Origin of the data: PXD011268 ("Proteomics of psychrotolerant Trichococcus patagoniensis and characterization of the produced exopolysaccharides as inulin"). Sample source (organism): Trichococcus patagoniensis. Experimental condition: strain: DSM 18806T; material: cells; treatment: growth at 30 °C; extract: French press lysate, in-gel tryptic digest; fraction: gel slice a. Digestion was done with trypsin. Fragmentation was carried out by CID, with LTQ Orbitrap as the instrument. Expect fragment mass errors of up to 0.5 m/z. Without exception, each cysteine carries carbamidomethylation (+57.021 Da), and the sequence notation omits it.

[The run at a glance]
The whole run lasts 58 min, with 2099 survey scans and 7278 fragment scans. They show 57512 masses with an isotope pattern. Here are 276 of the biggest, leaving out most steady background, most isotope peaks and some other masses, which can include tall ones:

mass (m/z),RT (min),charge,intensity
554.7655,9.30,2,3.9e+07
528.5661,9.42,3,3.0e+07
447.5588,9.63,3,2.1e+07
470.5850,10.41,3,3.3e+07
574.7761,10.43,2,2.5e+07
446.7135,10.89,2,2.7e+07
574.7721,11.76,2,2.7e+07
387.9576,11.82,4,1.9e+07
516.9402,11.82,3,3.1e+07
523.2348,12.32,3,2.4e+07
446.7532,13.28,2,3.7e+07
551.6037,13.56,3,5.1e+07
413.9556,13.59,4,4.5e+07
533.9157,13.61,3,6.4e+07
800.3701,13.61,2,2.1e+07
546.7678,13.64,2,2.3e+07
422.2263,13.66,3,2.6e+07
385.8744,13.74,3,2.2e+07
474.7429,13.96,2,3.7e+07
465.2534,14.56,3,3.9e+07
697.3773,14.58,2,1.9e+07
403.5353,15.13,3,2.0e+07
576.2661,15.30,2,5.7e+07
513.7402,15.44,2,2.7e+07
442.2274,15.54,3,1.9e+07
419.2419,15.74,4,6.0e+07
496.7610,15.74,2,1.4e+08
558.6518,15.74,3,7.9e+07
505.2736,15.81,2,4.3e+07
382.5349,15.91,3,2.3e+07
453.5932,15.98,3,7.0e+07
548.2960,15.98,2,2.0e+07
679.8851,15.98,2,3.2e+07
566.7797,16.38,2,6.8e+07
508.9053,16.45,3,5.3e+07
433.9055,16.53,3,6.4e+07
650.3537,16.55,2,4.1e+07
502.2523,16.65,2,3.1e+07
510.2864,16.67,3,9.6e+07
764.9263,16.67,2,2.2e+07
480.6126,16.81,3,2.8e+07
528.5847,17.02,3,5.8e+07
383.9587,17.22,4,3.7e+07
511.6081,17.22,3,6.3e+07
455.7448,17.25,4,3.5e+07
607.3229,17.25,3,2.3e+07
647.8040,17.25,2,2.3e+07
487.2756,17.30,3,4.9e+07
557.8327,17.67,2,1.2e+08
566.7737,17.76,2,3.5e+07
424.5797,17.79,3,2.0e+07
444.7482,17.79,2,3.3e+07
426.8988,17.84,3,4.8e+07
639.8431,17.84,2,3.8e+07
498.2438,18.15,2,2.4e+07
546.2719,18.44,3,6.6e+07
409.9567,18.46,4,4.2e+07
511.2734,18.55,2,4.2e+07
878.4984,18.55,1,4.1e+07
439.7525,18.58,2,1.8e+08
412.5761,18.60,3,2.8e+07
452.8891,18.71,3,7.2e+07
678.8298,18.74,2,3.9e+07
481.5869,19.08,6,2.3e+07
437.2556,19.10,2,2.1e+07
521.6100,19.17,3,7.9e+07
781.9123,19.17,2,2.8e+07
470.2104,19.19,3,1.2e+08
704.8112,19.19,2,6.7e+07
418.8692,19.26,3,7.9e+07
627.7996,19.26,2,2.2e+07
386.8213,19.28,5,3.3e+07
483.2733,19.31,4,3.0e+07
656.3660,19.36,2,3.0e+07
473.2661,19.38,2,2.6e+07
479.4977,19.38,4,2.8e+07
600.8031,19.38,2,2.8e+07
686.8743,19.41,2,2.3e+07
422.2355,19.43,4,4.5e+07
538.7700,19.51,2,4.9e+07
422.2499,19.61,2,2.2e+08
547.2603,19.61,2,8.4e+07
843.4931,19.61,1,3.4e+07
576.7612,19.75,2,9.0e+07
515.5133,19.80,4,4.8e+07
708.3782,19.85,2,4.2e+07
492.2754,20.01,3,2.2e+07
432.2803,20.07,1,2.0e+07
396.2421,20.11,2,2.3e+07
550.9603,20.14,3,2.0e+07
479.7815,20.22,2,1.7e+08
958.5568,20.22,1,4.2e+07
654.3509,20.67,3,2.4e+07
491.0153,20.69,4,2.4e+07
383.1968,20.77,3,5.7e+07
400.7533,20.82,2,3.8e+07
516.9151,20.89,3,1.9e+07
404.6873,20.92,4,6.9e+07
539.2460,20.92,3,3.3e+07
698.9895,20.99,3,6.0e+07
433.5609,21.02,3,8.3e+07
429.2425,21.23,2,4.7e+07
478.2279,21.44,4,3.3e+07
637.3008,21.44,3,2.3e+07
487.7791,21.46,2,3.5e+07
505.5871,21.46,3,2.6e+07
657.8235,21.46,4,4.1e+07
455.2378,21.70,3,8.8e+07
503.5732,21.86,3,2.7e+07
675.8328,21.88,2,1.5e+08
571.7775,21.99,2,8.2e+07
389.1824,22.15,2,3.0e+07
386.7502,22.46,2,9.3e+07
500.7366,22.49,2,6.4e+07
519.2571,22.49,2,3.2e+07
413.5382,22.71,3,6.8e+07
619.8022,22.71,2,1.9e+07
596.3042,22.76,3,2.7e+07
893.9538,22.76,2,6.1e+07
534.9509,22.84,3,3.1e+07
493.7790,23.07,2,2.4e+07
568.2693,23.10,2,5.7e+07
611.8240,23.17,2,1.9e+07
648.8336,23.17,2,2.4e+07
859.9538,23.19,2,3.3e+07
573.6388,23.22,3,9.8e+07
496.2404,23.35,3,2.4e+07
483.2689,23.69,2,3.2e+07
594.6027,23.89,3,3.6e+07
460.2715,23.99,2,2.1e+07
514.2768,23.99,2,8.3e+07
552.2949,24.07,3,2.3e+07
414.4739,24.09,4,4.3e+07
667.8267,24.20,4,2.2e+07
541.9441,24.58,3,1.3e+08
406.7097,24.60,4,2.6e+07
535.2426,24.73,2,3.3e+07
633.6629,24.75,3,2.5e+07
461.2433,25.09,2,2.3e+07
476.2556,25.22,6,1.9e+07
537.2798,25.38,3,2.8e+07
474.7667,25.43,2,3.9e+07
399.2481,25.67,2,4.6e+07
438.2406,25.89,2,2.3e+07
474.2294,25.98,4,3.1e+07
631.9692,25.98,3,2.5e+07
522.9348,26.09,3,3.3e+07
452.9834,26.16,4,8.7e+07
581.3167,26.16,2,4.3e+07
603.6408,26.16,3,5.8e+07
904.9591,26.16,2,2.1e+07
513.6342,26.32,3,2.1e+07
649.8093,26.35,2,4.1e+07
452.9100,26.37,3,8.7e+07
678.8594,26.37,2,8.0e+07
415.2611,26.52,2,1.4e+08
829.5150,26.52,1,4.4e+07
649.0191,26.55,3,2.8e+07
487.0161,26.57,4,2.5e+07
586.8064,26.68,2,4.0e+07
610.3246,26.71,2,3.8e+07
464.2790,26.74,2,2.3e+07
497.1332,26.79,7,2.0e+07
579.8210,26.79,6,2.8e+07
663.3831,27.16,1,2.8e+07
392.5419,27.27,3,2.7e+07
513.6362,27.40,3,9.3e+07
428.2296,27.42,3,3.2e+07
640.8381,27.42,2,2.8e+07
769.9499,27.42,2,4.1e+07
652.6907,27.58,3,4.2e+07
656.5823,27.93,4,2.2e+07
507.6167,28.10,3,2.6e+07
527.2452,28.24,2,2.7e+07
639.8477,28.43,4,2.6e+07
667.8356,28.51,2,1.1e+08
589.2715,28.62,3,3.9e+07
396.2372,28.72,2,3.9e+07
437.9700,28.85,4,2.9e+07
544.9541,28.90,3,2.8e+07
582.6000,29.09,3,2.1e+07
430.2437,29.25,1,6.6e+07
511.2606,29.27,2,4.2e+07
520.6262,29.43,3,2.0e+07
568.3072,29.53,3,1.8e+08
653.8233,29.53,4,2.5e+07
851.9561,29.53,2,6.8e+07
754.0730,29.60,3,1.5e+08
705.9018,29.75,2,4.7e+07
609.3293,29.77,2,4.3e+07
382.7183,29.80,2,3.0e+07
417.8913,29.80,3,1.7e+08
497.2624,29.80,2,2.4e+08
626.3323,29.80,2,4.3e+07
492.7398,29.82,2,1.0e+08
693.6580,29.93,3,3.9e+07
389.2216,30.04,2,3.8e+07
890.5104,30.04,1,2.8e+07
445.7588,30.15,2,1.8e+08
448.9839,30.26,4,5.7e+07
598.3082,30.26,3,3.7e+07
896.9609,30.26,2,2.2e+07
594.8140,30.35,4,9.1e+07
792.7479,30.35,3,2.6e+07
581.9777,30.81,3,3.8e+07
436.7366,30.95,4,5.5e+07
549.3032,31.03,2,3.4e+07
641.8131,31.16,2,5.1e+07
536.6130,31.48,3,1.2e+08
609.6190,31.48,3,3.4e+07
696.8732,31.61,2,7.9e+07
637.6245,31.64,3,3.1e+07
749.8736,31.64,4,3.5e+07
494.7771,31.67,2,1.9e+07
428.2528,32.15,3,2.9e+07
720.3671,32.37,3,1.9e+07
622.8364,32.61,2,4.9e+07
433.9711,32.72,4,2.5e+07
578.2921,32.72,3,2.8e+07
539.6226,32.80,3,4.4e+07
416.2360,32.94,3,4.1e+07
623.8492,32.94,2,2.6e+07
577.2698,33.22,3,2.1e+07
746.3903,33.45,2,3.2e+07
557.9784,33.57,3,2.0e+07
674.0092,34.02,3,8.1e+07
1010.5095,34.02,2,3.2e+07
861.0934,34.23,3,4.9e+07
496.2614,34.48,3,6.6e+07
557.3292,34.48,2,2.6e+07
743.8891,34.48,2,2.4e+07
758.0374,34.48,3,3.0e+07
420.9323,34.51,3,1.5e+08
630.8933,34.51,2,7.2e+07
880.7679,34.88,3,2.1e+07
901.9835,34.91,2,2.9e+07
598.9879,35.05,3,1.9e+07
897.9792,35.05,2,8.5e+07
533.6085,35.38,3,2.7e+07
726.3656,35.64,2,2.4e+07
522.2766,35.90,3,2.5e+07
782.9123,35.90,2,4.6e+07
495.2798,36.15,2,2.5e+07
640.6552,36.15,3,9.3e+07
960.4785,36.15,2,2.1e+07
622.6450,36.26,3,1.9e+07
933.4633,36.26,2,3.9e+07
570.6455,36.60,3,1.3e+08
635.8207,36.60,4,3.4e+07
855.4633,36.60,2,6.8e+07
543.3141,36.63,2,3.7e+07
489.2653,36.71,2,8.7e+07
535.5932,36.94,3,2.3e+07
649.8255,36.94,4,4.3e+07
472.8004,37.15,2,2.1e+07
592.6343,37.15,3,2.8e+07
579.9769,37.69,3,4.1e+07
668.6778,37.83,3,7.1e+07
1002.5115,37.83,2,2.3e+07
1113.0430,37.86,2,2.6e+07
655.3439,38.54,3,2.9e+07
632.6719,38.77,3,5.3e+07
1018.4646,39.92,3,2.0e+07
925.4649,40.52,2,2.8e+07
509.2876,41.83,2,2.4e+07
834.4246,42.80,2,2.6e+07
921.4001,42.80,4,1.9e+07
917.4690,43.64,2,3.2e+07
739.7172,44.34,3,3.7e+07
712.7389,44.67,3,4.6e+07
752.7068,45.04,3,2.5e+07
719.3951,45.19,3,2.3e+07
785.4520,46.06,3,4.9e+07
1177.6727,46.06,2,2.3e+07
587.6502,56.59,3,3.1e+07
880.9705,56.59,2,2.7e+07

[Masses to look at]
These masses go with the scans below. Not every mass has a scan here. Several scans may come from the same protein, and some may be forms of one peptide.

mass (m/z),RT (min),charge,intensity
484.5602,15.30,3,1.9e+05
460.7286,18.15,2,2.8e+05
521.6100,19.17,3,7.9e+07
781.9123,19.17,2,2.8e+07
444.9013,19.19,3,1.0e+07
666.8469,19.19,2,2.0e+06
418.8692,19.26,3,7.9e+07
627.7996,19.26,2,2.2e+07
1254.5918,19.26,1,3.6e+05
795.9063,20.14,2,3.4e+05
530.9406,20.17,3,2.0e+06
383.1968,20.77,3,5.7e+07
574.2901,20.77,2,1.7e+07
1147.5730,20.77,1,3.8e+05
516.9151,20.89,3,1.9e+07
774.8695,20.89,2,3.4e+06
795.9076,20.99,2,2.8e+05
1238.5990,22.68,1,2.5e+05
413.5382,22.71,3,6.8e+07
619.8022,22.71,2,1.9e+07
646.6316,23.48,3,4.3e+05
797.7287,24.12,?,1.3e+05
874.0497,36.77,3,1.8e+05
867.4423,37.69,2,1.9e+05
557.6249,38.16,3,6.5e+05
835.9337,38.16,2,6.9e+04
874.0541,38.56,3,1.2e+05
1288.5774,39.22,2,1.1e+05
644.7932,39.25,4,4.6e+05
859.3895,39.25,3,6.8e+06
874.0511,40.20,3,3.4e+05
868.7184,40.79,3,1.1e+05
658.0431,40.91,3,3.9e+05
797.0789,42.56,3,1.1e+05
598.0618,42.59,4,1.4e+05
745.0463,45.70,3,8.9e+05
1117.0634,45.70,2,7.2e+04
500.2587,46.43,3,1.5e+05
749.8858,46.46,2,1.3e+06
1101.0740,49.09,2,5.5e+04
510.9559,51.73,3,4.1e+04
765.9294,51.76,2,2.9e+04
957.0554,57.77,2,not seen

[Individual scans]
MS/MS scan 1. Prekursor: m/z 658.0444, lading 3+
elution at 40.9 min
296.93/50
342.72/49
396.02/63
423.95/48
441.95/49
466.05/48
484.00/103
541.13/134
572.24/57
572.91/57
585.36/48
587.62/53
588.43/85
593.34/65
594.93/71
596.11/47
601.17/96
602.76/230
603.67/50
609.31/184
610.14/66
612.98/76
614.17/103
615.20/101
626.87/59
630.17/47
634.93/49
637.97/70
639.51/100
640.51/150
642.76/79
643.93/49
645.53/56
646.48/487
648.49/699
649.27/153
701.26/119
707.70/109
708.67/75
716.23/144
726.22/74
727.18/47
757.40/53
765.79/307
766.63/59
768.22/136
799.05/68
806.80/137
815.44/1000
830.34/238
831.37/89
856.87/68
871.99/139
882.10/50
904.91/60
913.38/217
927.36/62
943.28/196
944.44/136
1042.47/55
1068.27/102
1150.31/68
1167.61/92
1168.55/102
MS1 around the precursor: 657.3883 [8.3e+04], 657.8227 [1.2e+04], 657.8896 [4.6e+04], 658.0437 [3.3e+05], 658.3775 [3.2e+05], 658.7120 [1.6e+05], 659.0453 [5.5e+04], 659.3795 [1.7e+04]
Proposed peptide: GATIVDLEKYNLNPALIK 99%
Assigned peaks: 541.13: y5 | 587.62: y10 2+ | 765.79: y13 2+ | 815.44: y14 2+ | 871.99: y15 2+ | 602.76: b11 2+ | 716.23: b13 2+ | 856.87: b16 2+ | 913.38: b17 2+ or y16-H2O 2+

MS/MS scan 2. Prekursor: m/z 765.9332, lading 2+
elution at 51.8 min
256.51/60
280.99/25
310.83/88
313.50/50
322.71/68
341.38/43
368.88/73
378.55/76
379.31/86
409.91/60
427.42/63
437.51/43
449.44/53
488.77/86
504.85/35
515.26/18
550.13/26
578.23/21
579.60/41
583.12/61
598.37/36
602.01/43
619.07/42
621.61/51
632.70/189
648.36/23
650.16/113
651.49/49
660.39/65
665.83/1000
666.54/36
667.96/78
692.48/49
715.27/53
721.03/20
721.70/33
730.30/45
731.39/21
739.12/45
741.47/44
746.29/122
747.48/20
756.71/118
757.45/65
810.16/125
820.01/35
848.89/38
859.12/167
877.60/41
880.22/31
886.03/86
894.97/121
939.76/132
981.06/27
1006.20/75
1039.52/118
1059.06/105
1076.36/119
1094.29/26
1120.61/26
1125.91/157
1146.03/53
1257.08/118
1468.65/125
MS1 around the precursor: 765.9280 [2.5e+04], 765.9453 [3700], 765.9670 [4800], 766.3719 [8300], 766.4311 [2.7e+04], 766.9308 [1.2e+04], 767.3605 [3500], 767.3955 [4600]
Proposed peptide: AEPINELLTLYVR 99%
Assigned peaks: 651.49: y5 | 877.60: y7 | 1120.61: y9 | 665.83: y11 2+ | 756.71: prec-H2O 2+

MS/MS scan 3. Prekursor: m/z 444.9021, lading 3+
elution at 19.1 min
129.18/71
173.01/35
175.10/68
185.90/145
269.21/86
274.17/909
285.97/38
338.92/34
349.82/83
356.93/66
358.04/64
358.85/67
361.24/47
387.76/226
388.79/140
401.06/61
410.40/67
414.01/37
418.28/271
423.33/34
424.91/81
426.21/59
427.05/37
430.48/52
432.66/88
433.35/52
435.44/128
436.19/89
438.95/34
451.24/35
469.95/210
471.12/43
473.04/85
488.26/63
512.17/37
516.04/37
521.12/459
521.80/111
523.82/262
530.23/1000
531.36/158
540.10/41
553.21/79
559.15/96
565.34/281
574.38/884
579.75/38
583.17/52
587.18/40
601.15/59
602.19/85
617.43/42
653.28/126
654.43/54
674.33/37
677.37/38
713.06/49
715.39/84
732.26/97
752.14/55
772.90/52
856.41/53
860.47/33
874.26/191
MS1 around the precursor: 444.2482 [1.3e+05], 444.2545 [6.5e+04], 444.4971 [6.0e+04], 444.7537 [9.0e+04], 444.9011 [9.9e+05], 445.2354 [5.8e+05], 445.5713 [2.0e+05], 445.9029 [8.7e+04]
Proposed peptide: GKTWKDEVDVR 99%
Assigned peaks: 175.10: y1 | 274.17: y2 | 488.26: y4 | 732.26: y6 | 523.82: y8 2+ | 574.38: y9 2+ | 185.90: b2 | 473.04: b4 | 601.15: b5 | 530.23: b9 2+ | 579.75: b10 2+ | 565.34: y9-H2O 2+ | 583.17: b5-H2O | 521.12: b9-H2O 2+

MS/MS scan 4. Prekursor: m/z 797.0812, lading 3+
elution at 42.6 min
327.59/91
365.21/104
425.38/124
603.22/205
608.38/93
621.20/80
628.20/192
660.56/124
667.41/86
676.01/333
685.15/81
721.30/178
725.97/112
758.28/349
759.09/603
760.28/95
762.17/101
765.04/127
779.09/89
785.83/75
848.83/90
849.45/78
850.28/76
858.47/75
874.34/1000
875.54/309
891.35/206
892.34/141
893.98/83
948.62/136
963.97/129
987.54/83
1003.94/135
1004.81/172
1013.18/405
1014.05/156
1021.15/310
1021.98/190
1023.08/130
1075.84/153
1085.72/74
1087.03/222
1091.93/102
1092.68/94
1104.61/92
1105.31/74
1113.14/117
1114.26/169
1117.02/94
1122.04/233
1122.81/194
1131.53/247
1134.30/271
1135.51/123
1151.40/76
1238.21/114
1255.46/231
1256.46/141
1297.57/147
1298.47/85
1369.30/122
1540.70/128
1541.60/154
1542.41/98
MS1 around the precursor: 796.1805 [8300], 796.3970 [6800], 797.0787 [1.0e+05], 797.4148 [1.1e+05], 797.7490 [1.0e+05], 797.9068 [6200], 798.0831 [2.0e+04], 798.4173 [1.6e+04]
Proposed peptide: RVALYGVDFLM[+31.9898]QDKLNEFAK 90%
Assigned peaks: 365.21: y3 | 721.30: y6 | 849.45: y7 | 425.38: y7 2+ | 1255.46: y10 | 628.20: y10 2+ | 685.15: y11 2+ | 758.28: y12 2+ | 893.98: y15 2+ | 1117.02: y19 2+ | 603.22: b5 | 874.34: b8 | 1297.57: b11 | 1540.70: b13 | 891.35: b15 2+ | 948.62: b16 2+ | 1013.18: b17 2+ | 1122.04: b19 2+ | 1003.94: b17-H2O 2+ | 1113.14: b19-H2O 2+ | 676.01: b17 3+ or y11-H2O 2+ | 875.54: b8 M+1 | 1256.46: y10 M+1 | 1298.47: b11 M+1

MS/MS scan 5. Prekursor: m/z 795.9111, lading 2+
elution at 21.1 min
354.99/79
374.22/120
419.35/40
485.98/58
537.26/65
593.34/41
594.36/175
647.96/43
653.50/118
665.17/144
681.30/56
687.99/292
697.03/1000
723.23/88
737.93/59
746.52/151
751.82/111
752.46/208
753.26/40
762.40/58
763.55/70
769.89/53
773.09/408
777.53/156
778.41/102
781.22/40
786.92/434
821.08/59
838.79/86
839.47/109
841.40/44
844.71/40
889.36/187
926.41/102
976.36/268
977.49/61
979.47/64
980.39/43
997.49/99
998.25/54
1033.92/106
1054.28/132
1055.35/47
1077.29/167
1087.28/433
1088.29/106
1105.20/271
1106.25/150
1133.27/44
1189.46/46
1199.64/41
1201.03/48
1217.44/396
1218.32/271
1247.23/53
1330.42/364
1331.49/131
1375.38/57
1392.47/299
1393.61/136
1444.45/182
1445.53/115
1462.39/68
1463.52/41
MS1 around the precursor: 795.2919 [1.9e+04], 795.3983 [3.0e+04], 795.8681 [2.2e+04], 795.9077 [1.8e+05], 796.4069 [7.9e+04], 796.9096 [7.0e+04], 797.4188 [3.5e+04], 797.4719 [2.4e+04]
Proposed peptide: VVSSIT[+27.9949]SHSAGYLNK 80%; alternatively VVSSITS[+27.9949]HSAGYLNK 5%; alternatively other 15%
Assigned peaks (first sequence): 374.22: y3 | 537.26: y4 | 594.36: y5 | 665.17: y6 | 752.46: y7 | 889.36: y8 | 976.36: y9 | 1105.20: y10 | 653.50: y12 2+ | 1392.47: y13 | 697.03: y13 2+ | 746.52: y14 2+ | 485.98: b5 | 839.47: b8 | 926.41: b9 | 997.49: b10 | 1054.28: b11 | 1217.44: b12 | 1330.42: b13 | 1444.45: b14 | 1375.38: y13-NH3 | 354.99: b4-H2O | 979.47: b10-H2O | 1189.46: a12 | 786.92: prec-H2O 2+ | 753.26: y7 M+1 | 977.49: y9 M+1 | 980.39: b10-H2O M+1 | 1055.35: b11 M+1 | 1106.25: y10 M+1 | 1331.49: b13 M+1 | 1393.61: y13 M+1 | 1445.53: b14 M+1

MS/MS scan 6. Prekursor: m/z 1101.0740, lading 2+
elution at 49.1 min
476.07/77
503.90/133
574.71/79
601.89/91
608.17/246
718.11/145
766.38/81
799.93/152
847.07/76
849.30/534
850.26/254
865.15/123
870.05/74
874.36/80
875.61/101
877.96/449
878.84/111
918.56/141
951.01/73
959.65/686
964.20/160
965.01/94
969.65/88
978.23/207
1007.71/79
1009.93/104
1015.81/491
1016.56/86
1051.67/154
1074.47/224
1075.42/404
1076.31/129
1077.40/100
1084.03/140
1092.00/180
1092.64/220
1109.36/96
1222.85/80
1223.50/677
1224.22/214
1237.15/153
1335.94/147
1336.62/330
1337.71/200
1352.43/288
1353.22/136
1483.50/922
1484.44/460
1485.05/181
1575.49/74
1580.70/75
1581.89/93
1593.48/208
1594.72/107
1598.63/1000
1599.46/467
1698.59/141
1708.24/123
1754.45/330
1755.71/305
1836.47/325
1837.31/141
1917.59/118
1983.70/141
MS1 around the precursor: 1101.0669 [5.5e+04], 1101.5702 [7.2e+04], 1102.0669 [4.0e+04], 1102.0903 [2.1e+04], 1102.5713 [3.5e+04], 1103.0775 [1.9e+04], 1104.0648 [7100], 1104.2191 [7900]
Compared with scan 4, this peptide measures about 188.09 Da lighter. Recurring here: that scan's y7. Shifted by that mass, divided by the ion's charge: that scan's b11 to 1109.36 (b10 here), b13 to 1352.43 (b12 here), y15 2+ to 799.93 (y13 2+ here).
Proposed peptide: VALYGVDFLMQDKLNEFAK 99%
Assigned peaks: 608.17: y5 | 849.30: y7 | 964.20: y8 | 1223.50: y10 | 1336.62: y11 | 1483.50: y12 | 1598.63: y13 | 799.93: y13 2+ | 1754.45: y15 | 877.96: y15 2+ | 1917.59: y16 | 959.65: y16 2+ | 1015.81: y17 2+ | 1051.67: y18 2+ | 503.90: b5 | 718.11: b7 | 865.15: b8 | 978.23: b9 | 1109.36: b10 | 1352.43: b12 | 1593.48: b14 | 1836.47: b16 | 1983.70: b17 | 1580.70: y13-H2O | 847.07: b8-H2O | 1575.49: b14-H2O | 1092.00: prec-H2O 2+ | 850.26: y7 M+1 | 965.01: y8 M+1 | 1337.71: y11 M+1 | 1484.44: y12 M+1 | 1599.46: y13 M+1 | 1837.31: b16 M+1

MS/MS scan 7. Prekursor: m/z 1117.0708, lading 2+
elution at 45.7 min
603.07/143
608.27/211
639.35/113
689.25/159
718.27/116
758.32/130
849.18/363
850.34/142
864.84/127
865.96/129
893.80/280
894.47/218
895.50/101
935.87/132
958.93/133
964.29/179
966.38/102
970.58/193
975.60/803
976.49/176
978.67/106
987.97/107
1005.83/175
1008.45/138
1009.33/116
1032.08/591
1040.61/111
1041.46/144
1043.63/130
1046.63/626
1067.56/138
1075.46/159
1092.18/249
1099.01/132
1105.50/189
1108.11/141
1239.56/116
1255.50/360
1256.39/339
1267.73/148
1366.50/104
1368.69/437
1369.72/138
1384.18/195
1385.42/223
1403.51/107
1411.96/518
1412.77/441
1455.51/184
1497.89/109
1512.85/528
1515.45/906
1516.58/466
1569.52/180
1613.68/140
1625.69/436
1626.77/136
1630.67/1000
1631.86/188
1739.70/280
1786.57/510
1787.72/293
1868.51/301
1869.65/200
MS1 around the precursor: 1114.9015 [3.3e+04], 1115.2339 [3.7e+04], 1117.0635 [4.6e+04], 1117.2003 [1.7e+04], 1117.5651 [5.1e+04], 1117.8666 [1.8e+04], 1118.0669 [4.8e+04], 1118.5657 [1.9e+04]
Relative to scan 6, the neutral mass is about 31.99 Da heavier. Shared peaks include scan 6's b7, y5, y7 and y8. Moved by the same mass: scan 6's b14 to 1625.69, y10 to 1255.50, y11 to 1368.69, y12 to 1515.45, y13 to 1630.67.
Proposed peptide: VALYGVDFLM[+31.9898]QDKLNEFAK 90%
Assigned peaks: 608.27: y5 | 849.18: y7 | 964.29: y8 | 1092.18: y9 | 1255.50: y10 | 1368.69: y11 | 1515.45: y12 | 758.32: y12 2+ | 1630.67: y13 | 1786.57: y15 | 893.80: y15 2+ | 975.60: y16 2+ | 1032.08: y17 2+ | 1067.56: y18 2+ | 603.07: b6 | 718.27: b7 | 1625.69: b14 | 1739.70: b15 | 1008.45: b17 2+ | 1075.46: y9-NH3 | 1613.68: y13-NH3 | 1366.50: b12-H2O | 1108.11: prec-H2O 2+ | 850.34: y7 M+1 | 1256.39: y10 M+1 | 1369.72: y11 M+1 | 1516.58: y12 M+1 | 1626.77: b14 M+1 | 1631.86: y13 M+1 | 1787.72: y15 M+1

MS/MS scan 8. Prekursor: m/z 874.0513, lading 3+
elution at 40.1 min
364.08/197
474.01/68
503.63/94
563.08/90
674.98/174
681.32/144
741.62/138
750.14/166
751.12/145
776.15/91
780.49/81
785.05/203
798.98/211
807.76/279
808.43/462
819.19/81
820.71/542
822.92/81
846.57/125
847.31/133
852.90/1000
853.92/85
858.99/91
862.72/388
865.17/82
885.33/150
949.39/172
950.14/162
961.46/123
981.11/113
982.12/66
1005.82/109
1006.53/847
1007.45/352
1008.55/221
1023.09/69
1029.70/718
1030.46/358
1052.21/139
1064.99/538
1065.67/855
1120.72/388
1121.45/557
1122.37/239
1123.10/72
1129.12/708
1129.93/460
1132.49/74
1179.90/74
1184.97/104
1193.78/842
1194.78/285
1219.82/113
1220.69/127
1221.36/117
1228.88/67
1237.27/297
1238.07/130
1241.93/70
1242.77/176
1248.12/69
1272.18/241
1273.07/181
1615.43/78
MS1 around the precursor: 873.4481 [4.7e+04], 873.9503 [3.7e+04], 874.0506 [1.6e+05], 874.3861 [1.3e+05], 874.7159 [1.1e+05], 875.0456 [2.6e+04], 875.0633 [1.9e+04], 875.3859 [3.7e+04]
Proposed peptide: M[+15.9949]SEQACEEAGYKVDPEVS[+27.9949]MIFR 85%; alternatively other 15%
Assigned peaks: 681.32: y5 | 780.49: y6 | 1006.53: y8 | 503.63: y8 2+ | 1121.45: y9 | 1220.69: y10 | 674.98: y11 2+ | 785.05: y13 2+ | 820.71: y14 2+ | 885.33: y15 2+ | 949.39: y16 2+ | 1029.70: y17 2+ | 1064.99: y18 2+ | 1129.12: y19 2+ | 1193.78: y20 2+ | 1237.27: y21 2+ | 364.08: b3 | 563.08: b5 | 981.11: b8 | 1052.21: b9 | 750.14: b13 2+ | 807.76: b14 2+ | 474.01: b4-H2O | 798.98: b14-H2O 2+ | 847.31: b15-H2O 2+ | 961.46: b17-H2O 2+ | 982.12: b8 M+1 | 1007.45: y8 M+1 | 1122.37: y9 M+1

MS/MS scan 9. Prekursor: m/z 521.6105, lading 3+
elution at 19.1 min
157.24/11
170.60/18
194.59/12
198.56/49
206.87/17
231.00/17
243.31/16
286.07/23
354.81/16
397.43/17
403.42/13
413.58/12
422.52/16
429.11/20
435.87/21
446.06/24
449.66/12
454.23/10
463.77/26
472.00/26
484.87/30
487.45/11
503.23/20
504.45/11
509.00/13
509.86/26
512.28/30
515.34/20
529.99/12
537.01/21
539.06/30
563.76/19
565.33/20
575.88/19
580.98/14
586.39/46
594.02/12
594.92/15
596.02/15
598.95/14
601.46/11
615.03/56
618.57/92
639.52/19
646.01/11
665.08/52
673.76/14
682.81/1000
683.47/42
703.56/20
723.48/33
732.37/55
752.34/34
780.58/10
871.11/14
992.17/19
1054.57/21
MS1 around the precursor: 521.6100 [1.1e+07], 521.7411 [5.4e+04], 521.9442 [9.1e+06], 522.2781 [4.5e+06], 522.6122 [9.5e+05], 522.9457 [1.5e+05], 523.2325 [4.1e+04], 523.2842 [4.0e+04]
Proposed peptide: VVSSITSHSAGYLNK 99%
Assigned peaks: 537.01: y4 | 665.08: y6 | 752.34: y7 | 539.06: y10 2+ | 682.81: y13 2+ | 732.37: y14 2+ | 286.07: b3

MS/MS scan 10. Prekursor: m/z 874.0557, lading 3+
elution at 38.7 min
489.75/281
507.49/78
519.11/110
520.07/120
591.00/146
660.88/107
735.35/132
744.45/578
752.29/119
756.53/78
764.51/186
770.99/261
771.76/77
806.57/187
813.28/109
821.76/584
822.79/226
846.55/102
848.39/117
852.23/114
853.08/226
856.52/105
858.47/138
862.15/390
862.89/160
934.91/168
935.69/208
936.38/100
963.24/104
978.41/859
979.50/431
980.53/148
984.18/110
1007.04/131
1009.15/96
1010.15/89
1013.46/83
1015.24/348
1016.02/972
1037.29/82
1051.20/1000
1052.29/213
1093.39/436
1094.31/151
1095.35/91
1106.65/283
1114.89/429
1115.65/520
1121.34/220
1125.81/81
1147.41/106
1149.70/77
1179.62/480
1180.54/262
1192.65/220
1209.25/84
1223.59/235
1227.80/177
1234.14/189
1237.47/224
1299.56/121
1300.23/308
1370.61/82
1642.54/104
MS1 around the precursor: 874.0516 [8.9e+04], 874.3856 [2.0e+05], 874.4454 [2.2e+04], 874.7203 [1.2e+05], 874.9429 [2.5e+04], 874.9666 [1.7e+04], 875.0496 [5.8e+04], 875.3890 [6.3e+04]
Proposed peptide: M[+15.9949]S[+27.9949]EQACEEAGYKVDPEVSMIFR 90%
Assigned peaks: 752.29: y6 | 978.41: y8 | 1093.39: y9 | 1192.65: y10 | 660.88: y11 2+ | 770.99: y13 2+ | 806.57: y14 2+ | 935.69: y16 2+ | 1015.24: y17 2+ | 1051.20: y18 2+ | 1114.89: y19 2+ | 1179.62: y20 2+ | 1237.47: y21 2+ | 520.07: b4 | 591.00: b5 | 1009.15: b8 | 1300.23: b11 | 764.51: b13 2+ | 1642.54: b14 | 821.76: b14 2+ | 934.91: b16 2+ | 984.18: b17 2+ | 1149.70: b20 2+ | 1223.59: b21 2+ | 735.35: y6-NH3 | 852.23: a7 | 862.15: b7-H2O or y15-H2O 2+ | 979.50: y8 M+1 | 1094.31: y9 M+1

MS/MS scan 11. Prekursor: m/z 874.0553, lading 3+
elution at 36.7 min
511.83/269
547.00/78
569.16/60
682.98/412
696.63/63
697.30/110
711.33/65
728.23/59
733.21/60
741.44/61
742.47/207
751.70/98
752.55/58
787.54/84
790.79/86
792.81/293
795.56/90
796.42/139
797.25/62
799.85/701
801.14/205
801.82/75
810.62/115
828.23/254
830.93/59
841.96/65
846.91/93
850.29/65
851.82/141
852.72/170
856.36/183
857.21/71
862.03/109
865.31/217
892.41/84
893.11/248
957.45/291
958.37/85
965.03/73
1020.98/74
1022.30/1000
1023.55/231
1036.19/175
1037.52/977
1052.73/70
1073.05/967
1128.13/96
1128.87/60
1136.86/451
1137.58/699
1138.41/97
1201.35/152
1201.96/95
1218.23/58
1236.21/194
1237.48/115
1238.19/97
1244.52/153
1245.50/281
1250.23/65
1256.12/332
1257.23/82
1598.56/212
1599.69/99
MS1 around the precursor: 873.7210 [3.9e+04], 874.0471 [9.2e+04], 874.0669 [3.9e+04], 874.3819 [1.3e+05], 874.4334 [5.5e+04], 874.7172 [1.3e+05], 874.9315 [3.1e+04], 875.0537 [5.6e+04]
Proposed peptide: MSEQACEEAGYKVDPEVS[+27.9949]M[+15.9949]IFR 85%; alternatively other 15%
Assigned peaks: 697.30: y5 | 796.42: y6 | 1022.30: y8 | 511.83: y8 2+ | 569.16: y9 2+ | 682.98: y11 2+ | 792.81: y13 2+ | 828.23: y14 2+ | 893.11: y15 2+ | 957.45: y16 2+ | 1037.52: y17 2+ | 1073.05: y18 2+ | 1136.86: y19 2+ | 1201.35: y20 2+ | 1245.50: y21 2+ | 547.00: b5 | 965.03: b8 | 1036.19: b9 | 1256.12: b11 | 742.47: b13 2+ | 1598.56: b14 | 799.85: b14 2+ | 1238.19: b11-H2O | 733.21: b13-H2O 2+ | 790.79: b14-H2O 2+ | 797.25: y6 M+1 | 1257.23: b11 M+1 | 1599.69: b14 M+1

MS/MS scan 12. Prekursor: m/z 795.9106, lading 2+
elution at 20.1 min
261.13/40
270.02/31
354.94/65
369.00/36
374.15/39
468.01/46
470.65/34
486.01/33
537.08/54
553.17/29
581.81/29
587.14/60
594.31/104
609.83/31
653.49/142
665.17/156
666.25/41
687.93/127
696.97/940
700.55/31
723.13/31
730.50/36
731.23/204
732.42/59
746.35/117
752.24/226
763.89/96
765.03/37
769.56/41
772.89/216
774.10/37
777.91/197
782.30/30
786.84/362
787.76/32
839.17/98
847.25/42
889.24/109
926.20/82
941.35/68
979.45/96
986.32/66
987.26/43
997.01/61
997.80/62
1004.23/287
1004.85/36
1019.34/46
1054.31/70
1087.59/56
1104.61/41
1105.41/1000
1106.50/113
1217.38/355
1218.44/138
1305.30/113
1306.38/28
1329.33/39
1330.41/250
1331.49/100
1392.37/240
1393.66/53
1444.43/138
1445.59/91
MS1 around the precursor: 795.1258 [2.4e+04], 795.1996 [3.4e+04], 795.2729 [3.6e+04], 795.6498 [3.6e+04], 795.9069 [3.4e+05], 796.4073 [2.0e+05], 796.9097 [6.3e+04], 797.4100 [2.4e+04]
Against scan 9, the neutral mass is about 28.00 Da heavier. Recurring here: that scan's y4, y6 and y7. Shifted by that mass, divided by the ion's charge: scan 9's y10 2+ to 553.17, y13 2+ to 696.97, y14 2+ to 746.35.
Proposed peptide: VVSSITS[+27.9949]HSAGYLNK 90%
Assigned peaks: 261.13: y2 | 374.15: y3 | 537.08: y4 | 594.31: y5 | 665.17: y6 | 752.24: y7 | 889.24: y8 | 1004.23: y9 | 1105.41: y10 | 553.17: y10 2+ | 1305.30: y12 | 653.49: y12 2+ | 1392.37: y13 | 696.97: y13 2+ | 746.35: y14 2+ | 486.01: b5 | 587.14: b6 | 839.17: b8 | 926.20: b9 | 1054.31: b11 | 1217.38: b12 | 1330.41: b13 | 1444.43: b14 | 986.32: y9-H2O | 687.93: y13-H2O 2+ | 354.94: b4-H2O | 468.01: b5-H2O | 979.45: b10-H2O | 786.84: prec-H2O 2+ | 666.25: y6 M+1 | 1106.50: y10 M+1 | 1306.38: y12 M+1 | 1331.49: b13 M+1 | 1445.59: b14 M+1

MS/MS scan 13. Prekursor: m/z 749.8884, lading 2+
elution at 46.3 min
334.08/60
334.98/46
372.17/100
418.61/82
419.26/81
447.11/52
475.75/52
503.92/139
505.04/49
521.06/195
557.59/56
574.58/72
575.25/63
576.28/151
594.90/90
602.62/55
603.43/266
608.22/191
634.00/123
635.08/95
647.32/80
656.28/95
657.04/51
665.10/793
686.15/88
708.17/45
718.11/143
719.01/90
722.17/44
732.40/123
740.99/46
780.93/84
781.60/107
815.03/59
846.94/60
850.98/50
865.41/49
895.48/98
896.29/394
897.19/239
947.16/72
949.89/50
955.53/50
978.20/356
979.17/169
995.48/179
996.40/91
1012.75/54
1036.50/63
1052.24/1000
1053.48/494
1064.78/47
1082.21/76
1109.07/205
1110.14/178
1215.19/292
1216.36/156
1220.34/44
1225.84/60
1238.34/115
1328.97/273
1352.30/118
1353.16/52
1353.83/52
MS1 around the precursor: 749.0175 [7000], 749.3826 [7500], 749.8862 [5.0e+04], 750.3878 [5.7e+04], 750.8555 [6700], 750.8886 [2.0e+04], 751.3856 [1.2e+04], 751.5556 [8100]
Compared with scan 6, this peptide measures about 702.37 Da lighter. Shared peaks include scan 6's b7, b8, b9 and b12. Shifted by that mass: that scan's y10 to 521.06 (y4 here), y11 to 634.00 (y5 here), y12 to 780.93 (y6 here), y13 to 896.29 (y7 here), y15 to 1052.24 (y9 here).
Proposed peptide: VALYGVDFLMQDK 99%
Assigned peaks: 521.06: y4 | 634.00: y5 | 780.93: y6 | 896.29: y7 | 995.48: y8 | 1052.24: y9 | 1215.19: y10 | 608.22: y10 2+ | 665.10: y11 2+ | 447.11: b4 | 718.11: b7 | 865.41: b8 | 978.20: b9 | 1352.30: b12 | 1220.34: b11-NH3 | 503.92: b5 or y4-NH3 | 897.19: y7 M+1 | 979.17: b9 M+1 | 996.40: y8 M+1 | 1216.36: y10 M+1 | 1353.16: b12 M+1

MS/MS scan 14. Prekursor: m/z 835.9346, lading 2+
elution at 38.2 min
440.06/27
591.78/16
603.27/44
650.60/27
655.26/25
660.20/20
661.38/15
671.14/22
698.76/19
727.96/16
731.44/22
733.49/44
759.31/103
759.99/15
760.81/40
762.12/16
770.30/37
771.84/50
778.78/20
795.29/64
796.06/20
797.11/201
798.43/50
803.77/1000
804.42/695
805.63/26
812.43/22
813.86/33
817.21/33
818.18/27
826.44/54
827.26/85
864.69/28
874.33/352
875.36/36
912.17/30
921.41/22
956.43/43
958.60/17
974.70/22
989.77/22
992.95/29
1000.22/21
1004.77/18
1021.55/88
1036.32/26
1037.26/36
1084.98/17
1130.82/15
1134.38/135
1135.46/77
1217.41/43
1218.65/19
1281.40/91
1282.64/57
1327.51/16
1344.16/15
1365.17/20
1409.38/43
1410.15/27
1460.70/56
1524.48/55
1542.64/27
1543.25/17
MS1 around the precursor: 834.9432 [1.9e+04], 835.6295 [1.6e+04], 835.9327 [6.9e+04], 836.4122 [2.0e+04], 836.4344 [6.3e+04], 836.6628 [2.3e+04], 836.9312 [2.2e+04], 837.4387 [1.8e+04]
Proposed peptide: RVALYGVDFLM[+15.9949]QDK 99%
Assigned peaks: 797.11: y6 | 912.17: y7 | 440.06: b4 | 603.27: b5 | 660.20: b6 | 759.31: b7 | 874.33: b8 | 1021.55: b9 | 1134.38: b10 | 1281.40: b11 | 1409.38: b12 | 1524.48: b13 | 875.36: b8 M+1 | 1135.46: b10 M+1

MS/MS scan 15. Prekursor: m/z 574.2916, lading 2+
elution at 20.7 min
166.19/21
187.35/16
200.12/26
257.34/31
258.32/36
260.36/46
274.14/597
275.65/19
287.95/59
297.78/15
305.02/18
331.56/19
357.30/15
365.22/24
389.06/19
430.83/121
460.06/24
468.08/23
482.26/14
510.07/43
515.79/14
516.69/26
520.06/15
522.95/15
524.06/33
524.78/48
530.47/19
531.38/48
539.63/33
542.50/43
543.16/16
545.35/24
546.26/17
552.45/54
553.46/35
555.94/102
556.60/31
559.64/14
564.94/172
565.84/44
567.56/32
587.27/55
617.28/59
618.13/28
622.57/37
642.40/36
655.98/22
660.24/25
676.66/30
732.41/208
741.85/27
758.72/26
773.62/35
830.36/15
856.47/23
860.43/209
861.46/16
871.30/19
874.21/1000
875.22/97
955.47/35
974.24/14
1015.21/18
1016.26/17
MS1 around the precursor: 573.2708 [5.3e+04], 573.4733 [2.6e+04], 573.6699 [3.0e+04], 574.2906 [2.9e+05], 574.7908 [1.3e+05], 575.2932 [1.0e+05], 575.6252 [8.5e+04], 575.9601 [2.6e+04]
Compared with scan 3, this peptide measures about 185.12 Da lighter. Recurring here: that scan's y2 and y6. Moved by the same mass, divided by the ion's charge: scan 3's b4 to 287.95 (b2 here), y8 2+ to 430.83 (y7 2+ here).
Proposed peptide: TWKDEVDVR 99%
Assigned peaks: 274.14: y2 | 617.28: y5 | 732.41: y6 | 860.43: y7 | 430.83: y7 2+ | 287.95: b2 | 531.38: b4 | 660.24: b5 | 874.21: b7 | 642.40: b5-H2O | 856.47: b7-H2O | 955.47: b8-H2O | 564.94: prec-H2O 2+ | 618.13: y5 M+1 | 861.46: y7 M+1 | 875.22: b7 M+1

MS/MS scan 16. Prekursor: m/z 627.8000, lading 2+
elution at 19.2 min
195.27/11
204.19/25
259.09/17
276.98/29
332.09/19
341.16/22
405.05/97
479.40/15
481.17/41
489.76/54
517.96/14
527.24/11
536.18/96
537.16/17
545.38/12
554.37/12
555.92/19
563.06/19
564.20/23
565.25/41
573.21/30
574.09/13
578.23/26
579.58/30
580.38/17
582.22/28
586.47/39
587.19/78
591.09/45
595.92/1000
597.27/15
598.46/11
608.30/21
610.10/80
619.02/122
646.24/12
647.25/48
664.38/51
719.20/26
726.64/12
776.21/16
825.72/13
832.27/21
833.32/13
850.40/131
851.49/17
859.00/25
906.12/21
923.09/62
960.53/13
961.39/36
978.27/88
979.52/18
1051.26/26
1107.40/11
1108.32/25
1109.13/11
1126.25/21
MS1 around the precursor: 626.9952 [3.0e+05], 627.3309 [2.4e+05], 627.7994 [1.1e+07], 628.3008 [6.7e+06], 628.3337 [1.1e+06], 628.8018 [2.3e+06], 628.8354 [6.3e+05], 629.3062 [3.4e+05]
Proposed peptide: M[+15.9949]EQWQGFKGK 99%
Assigned peaks: 204.19: y2 | 332.09: y3 | 536.18: y5 | 664.38: y6 | 850.40: y7 | 978.27: y8 | 489.76: y8 2+ | 276.98: b2 | 405.05: b3 | 591.09: b4 | 719.20: b5 | 776.21: b6 | 1051.26: b8 | 1108.32: b9 | 647.25: y6-NH3 | 961.39: y8-NH3 | 573.21: b4-H2O | 619.02: prec-H2O 2+ | 537.16: y5 M+1 | 851.49: y7 M+1 | 1109.13: b9 M+1

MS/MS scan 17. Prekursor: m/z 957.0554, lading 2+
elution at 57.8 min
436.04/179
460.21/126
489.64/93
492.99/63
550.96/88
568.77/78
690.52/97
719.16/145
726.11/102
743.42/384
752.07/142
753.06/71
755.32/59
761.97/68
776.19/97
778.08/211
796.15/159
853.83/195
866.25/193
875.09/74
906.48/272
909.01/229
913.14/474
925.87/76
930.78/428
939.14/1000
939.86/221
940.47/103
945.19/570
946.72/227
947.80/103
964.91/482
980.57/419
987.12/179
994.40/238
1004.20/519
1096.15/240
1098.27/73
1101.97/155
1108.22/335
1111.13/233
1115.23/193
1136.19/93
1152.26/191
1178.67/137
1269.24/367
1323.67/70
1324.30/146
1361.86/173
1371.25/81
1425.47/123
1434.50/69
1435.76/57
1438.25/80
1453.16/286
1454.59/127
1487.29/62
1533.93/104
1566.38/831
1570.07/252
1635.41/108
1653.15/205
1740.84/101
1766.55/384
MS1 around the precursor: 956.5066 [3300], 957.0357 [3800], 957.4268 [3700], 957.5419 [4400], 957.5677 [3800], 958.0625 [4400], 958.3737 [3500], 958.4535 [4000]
Proposed peptide: VILLEEVLNEATELSLK 90%
Assigned peaks: 460.21: y4 | 1004.20: y9 | 796.15: b7 | 1152.26: b10 | 1324.30: b12 | 1566.38: b14 | 1766.55: b16 | 987.12: y9-NH3 | 778.08: b7-H2O | 1425.47: a13

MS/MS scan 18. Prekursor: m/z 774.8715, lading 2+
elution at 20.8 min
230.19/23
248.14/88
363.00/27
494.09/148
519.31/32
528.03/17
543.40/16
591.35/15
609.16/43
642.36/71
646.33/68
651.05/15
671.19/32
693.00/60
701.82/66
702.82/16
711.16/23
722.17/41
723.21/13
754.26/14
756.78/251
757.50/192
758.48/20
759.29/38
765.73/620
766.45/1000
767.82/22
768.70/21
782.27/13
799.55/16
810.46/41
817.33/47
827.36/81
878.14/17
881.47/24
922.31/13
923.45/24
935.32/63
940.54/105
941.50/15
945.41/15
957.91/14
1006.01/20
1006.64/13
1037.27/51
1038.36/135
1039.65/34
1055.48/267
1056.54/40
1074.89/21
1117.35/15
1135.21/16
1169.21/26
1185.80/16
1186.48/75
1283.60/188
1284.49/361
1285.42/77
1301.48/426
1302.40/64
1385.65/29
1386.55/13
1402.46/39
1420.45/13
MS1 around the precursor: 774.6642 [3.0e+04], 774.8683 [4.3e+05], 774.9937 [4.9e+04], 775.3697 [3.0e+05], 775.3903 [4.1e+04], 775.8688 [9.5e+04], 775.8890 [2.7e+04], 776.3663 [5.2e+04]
Proposed peptide: QEREAGGVLDMDTK 99%
Assigned peaks: 248.14: y2 | 363.00: y3 | 494.09: y4 | 609.16: y5 | 722.17: y6 | 935.32: y9 | 646.33: y12 2+ | 671.19: b6 | 827.36: b8 | 940.54: b9 | 1055.48: b10 | 1186.48: b11 | 1301.48: b12 | 1402.46: b13 | 711.16: b7-NH3 | 923.45: b9-NH3 | 1038.36: b10-NH3 | 1283.60: b12-H2O | 1284.49: b12-NH3 | 1385.65: b13-NH3 | 765.73: prec-H2O 2+ | 723.21: y6 M+1 | 941.50: b9 M+1 | 1056.54: b10 M+1 | 1285.42: b12-NH3 M+1 | 1302.40: b12 M+1 | 1386.55: b13-NH3 M+1

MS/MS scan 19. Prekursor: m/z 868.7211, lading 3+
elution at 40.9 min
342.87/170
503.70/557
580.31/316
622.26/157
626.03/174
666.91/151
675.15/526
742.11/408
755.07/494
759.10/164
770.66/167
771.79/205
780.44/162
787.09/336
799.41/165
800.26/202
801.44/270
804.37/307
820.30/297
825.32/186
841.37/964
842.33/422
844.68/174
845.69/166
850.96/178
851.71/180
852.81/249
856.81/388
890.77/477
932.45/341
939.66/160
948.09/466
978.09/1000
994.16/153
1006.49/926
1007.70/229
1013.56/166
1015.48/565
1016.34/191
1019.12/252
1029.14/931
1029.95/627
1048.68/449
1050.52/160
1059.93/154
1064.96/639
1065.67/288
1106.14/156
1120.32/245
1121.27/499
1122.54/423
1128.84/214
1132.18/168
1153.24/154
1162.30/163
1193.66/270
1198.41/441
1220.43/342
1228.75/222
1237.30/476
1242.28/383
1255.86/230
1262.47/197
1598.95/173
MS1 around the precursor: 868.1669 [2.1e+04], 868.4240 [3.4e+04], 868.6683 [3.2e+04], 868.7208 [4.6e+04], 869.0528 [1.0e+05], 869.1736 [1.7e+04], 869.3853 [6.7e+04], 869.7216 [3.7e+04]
Relative to scan 8, the neutral mass is about 15.99 Da lighter. Recurring here: that scan's y9, y10, y11 2+, y14 2+, y18 2+, y19 2+, y20 2+ and y21 2+. Moved by the same mass, divided by the ion's charge: that scan's b13 2+ to 742.11, b14 2+ to 800.26.
Proposed peptide: MSEQACEEAGYKVDPEVS[+27.9949]MIFR 80%; alternatively other 20%
Assigned peaks: 780.44: y6 | 1006.49: y8 | 503.70: y8 2+ | 1121.27: y9 | 1220.43: y10 | 675.15: y11 2+ | 820.30: y14 2+ | 1029.14: y17 2+ | 1064.96: y18 2+ | 1128.84: y19 2+ | 1193.66: y20 2+ | 1237.30: y21 2+ | 742.11: b13 2+ | 800.26: b14 2+

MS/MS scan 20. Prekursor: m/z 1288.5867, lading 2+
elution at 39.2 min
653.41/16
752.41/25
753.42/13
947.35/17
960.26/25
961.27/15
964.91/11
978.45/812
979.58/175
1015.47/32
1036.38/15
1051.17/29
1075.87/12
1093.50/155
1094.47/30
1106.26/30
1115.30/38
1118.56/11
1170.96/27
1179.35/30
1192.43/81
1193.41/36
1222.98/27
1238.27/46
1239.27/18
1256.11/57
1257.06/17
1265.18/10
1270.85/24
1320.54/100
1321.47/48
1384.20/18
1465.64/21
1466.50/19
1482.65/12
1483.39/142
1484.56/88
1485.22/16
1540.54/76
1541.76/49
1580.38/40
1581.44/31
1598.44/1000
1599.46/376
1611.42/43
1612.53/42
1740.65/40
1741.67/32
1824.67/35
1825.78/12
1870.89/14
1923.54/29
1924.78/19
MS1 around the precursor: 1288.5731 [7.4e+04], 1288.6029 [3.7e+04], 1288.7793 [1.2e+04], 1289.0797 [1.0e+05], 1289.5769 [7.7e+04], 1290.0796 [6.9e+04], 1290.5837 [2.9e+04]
Relative to scan 11, this peptide measures about 43.99 Da lighter. Recurring here: that scan's b11 and b14. Shifted by that mass, divided by the ion's charge: that scan's y6 to 752.41, y8 to 978.45, y17 2+ to 1015.47, y20 2+ to 1179.35.
Proposed peptide: MSEQACEEAGYKVDPEVSMIFR 99%
Assigned peaks: 752.41: y6 | 978.45: y8 | 1093.50: y9 | 1192.43: y10 | 1320.54: y11 | 1540.54: y13 | 1740.65: y15 | 1015.47: y17 2+ | 1179.35: y20 2+ | 1222.98: y21 2+ | 1256.11: b11 | 1483.39: b13 | 1598.44: b14 | 1824.67: b16 | 1923.54: b17 | 960.26: y8-H2O | 1465.64: y12-H2O | 1238.27: b11-H2O | 1580.38: b14-H2O | 753.42: y6 M+1 | 979.58: y8 M+1 | 1094.47: y9 M+1 | 1193.41: y10 M+1 | 1257.06: b11 M+1 | 1321.47: y11 M+1 | 1484.56: b13 M+1 | 1599.46: b14 M+1 | 1741.67: y15 M+1 | 1825.78: b16 M+1

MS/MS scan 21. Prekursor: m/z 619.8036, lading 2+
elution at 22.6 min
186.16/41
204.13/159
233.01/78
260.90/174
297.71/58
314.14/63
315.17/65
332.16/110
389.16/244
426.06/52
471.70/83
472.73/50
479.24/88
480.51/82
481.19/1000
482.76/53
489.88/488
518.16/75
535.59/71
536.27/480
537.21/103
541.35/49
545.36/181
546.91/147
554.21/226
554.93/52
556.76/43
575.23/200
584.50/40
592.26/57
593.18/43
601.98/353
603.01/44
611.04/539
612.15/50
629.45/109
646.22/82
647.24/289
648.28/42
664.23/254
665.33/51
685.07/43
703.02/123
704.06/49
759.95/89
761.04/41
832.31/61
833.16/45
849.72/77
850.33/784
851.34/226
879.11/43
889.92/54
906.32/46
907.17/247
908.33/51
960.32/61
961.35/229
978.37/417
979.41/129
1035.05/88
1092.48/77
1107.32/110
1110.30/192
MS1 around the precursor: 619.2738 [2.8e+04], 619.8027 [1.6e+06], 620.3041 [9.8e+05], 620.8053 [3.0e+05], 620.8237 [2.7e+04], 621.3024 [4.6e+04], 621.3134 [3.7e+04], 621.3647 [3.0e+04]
Relative to scan 16, the neutral mass is about 15.99 Da lighter. Shared peaks include that scan's y2, y3, y5, y6, y7, y8 and y8 2+. Moved by the same mass: scan 16's b2 to 260.90, b3 to 389.16, b4 to 575.23, b5 to 703.02, b6 to 759.95.
Proposed peptide: MEQWQGFKGK 99%
Assigned peaks: 204.13: y2 | 332.16: y3 | 479.24: y4 | 536.27: y5 | 664.23: y6 | 850.33: y7 | 978.37: y8 | 489.88: y8 2+ | 1107.32: y9 | 554.21: y9 2+ | 260.90: b2 | 389.16: b3 | 575.23: b4 | 703.02: b5 | 759.95: b6 | 907.17: b7 | 1092.48: b9 | 314.14: y3-H2O | 315.17: y3-NH3 | 647.24: y6-NH3 | 832.31: y7-H2O | 961.35: y8-NH3 | 545.36: y9-H2O 2+ | 685.07: b5-H2O | 233.01: a2 | 546.91: b9 2+ or a4 | 611.04: prec-H2O 2+ | 537.21: y5 M+1 | 648.28: y6-NH3 M+1 | 665.33: y6 M+1 | 704.06: b5 M+1 | 761.04: b6 M+1 | 851.34: y7 M+1 | 908.33: b7 M+1 | 979.41: y8 M+1

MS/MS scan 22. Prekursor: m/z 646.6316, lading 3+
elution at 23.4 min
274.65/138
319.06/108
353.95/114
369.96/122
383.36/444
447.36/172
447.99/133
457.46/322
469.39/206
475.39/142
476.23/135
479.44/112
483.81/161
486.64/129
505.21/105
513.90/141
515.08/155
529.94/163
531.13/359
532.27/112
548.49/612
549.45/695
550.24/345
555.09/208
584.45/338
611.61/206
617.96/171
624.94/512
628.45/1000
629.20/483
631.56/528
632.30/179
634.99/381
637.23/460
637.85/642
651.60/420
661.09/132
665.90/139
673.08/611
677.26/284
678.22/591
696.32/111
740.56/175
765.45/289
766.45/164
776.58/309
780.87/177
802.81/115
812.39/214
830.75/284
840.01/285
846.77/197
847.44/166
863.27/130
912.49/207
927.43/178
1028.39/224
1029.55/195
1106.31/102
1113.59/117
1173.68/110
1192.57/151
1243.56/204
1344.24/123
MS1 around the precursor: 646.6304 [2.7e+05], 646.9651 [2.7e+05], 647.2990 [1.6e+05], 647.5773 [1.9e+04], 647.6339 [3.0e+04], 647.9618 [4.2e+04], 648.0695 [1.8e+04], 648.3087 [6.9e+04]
Proposed peptide: KTHNQGVFDAYT[+27.9949]PEM[+15.9949]R 40%; alternatively other 60%
Assigned peaks: 548.49: y4 | 274.65: y4 2+ | 677.26: y5 | 513.90: y8 2+ | 1173.68: y9 | 637.23: y10 2+ | 765.45: b7 | 383.36: b7 2+ | 912.49: b8 | 631.56: b11 2+ | 696.32: b12 2+ | 1243.56: b11-H2O | 766.45: b7 M+1

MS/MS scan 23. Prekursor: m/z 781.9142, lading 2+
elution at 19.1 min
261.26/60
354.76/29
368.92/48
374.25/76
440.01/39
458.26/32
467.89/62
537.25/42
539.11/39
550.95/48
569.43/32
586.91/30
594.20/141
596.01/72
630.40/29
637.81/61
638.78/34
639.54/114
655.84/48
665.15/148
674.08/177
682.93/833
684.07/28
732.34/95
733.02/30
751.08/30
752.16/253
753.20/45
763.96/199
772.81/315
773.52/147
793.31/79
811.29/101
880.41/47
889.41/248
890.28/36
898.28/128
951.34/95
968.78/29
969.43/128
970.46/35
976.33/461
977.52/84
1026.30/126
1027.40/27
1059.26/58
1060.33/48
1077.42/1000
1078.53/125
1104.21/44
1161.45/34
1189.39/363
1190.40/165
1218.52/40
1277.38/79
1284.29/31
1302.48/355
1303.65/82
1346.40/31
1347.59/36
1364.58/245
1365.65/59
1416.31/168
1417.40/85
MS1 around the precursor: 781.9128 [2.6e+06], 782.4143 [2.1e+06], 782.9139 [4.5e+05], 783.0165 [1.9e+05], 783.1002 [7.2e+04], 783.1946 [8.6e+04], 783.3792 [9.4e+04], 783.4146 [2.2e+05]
The same neutral mass as scan 9, in a different charge state and at about the same time. Shared peaks include scan 9's y4, y6, y7, y10 2+, y13 2+ and y14 2+.
Proposed peptide: VVSSITSHSAGYLNK 99%
Assigned peaks: 537.25: y4 | 594.20: y5 | 665.15: y6 | 752.16: y7 | 889.41: y8 | 976.33: y9 | 1077.42: y10 | 539.11: y10 2+ | 1190.40: y11 | 1277.38: y12 | 639.54: y12 2+ | 1364.58: y13 | 682.93: y13 2+ | 732.34: y14 2+ | 811.29: b8 | 898.28: b9 | 969.43: b10 | 1026.30: b11 | 1189.39: b12 | 1302.48: b13 | 1059.26: y10-H2O | 1346.40: y13-H2O | 793.31: b8-H2O | 880.41: b9-H2O | 951.34: b10-H2O | 458.26: a5 | 1161.45: a12 | 772.81: prec-H2O 2+ | 773.52: prec-NH3 2+ | 753.20: y7 M+1 | 890.28: y8 M+1 | 970.46: b10 M+1 | 977.52: y9 M+1 | 1027.40: b11 M+1 | 1078.53: y10 M+1 | 1303.65: b13 M+1 | 1365.65: y13 M+1

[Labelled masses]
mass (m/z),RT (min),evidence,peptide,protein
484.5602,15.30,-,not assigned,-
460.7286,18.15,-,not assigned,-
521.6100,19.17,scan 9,VVSSITSHSAGYLNK,Formate acetyltransferase (A0A2T5IKY9)
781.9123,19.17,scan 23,VVSSITSHSAGYLNK,Formate acetyltransferase (A0A2T5IKY9)
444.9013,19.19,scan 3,GKTWKDEVDVR,Formate acetyltransferase (A0A2T5IKY9)
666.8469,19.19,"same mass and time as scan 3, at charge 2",GKTWKDEVDVR,Formate acetyltransferase (A0A2T5IKY9)
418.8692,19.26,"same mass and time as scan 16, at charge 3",M[+15.9949]EQWQGFKGK,Formate acetyltransferase (A0A2T5IKY9)
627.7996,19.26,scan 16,M[+15.9949]EQWQGFKGK,Formate acetyltransferase (A0A2T5IKY9)
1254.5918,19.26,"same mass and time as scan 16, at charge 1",M[+15.9949]EQWQGFKGK,Formate acetyltransferase (A0A2T5IKY9)
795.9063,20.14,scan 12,VVSSITS[+27.9949]HSAGYLNK,Formate acetyltransferase (A0A2T5IKY9)
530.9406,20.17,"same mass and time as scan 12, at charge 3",VVSSITS[+27.9949]HSAGYLNK,Formate acetyltransferase (A0A2T5IKY9)
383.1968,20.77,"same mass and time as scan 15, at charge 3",TWKDEVDVR,Formate acetyltransferase (A0A2T5IKY9)
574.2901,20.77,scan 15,TWKDEVDVR,Formate acetyltransferase (A0A2T5IKY9)
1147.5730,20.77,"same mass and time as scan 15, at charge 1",TWKDEVDVR,Formate acetyltransferase (A0A2T5IKY9)
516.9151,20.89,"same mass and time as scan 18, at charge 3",QEREAGGVLDMDTK,Formate acetyltransferase (A0A2T5IKY9)
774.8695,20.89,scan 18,QEREAGGVLDMDTK,Formate acetyltransferase (A0A2T5IKY9)
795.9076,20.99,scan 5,VVSSIT[+27.9949]SHSAGYLNK (site uncertain),Formate acetyltransferase (A0A2T5IKY9)
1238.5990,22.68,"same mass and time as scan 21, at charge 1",MEQWQGFKGK,Formate acetyltransferase (A0A2T5IKY9)
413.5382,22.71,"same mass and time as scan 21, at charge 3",MEQWQGFKGK,Formate acetyltransferase (A0A2T5IKY9)
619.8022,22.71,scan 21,MEQWQGFKGK,Formate acetyltransferase (A0A2T5IKY9)
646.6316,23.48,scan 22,KTHNQGVFDAYT[+27.9949]PEM[+15.9949]R (only a guess),"Formate acetyltransferase (A0A2T5IKY9), if the peptide is right"
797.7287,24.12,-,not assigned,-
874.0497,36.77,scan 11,MSEQACEEAGYKVDPEVS[+27.9949]M[+15.9949]IFR,Formate acetyltransferase (A0A2T5IKY9)
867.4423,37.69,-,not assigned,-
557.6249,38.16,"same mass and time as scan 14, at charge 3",RVALYGVDFLM[+15.9949]QDK,Formate acetyltransferase (A0A2T5IKY9)
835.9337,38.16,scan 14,RVALYGVDFLM[+15.9949]QDK,Formate acetyltransferase (A0A2T5IKY9)
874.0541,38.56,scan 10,M[+15.9949]S[+27.9949]EQACEEAGYKVDPEVSMIFR,Formate acetyltransferase (A0A2T5IKY9)
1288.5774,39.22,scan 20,MSEQACEEAGYKVDPEVSMIFR,Formate acetyltransferase (A0A2T5IKY9)
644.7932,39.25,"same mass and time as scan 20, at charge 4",MSEQACEEAGYKVDPEVSMIFR,Formate acetyltransferase (A0A2T5IKY9)
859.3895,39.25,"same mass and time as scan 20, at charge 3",MSEQACEEAGYKVDPEVSMIFR,Formate acetyltransferase (A0A2T5IKY9)
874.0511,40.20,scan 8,M[+15.9949]SEQACEEAGYKVDPEVS[+27.9949]MIFR,Formate acetyltransferase (A0A2T5IKY9)
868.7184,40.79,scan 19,MSEQACEEAGYKVDPEVS[+27.9949]MIFR (uncertain),"Formate acetyltransferase (A0A2T5IKY9), if the peptide is right"
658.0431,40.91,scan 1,GATIVDLEKYNLNPALIK,argS
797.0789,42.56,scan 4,RVALYGVDFLM[+31.9898]QDKLNEFAK,Formate acetyltransferase (A0A2T5IKY9)
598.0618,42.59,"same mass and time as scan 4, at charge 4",RVALYGVDFLM[+31.9898]QDKLNEFAK,Formate acetyltransferase (A0A2T5IKY9)
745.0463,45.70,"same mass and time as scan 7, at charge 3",VALYGVDFLM[+31.9898]QDKLNEFAK,Formate acetyltransferase (A0A2T5IKY9)
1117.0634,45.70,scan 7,VALYGVDFLM[+31.9898]QDKLNEFAK,Formate acetyltransferase (A0A2T5IKY9)
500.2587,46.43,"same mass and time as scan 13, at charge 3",VALYGVDFLMQDK,Formate acetyltransferase (A0A2T5IKY9)
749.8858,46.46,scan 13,VALYGVDFLMQDK,Formate acetyltransferase (A0A2T5IKY9)
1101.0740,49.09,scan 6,VALYGVDFLMQDKLNEFAK,Formate acetyltransferase (A0A2T5IKY9)
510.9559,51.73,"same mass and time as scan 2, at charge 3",AEPINELLTLYVR,argS
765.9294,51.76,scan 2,AEPINELLTLYVR,argS
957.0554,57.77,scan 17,VILLEEVLNEATELSLK,argS

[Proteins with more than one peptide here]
- Scans 1, 2 and 17: 3 peptides of Arginine--tRNA ligase (argS, A0A2T5IM40). These scans cover residues 184-196, 282-299 and 379-395 of its 565 residues.
- Scans 3, 4, 5, 6, 7, 8, 9, 10, 11, 12, 13, 14, 15, 16, 18, 20, 21 and 23: 10 peptides of Formate acetyltransferase (C8U37_10827, A0A2T5IKY9). These scans cover residues 1-19, 56-84, 110-131 and 176-195 of its 742 residues. Scans 19 and 22 may belong here too.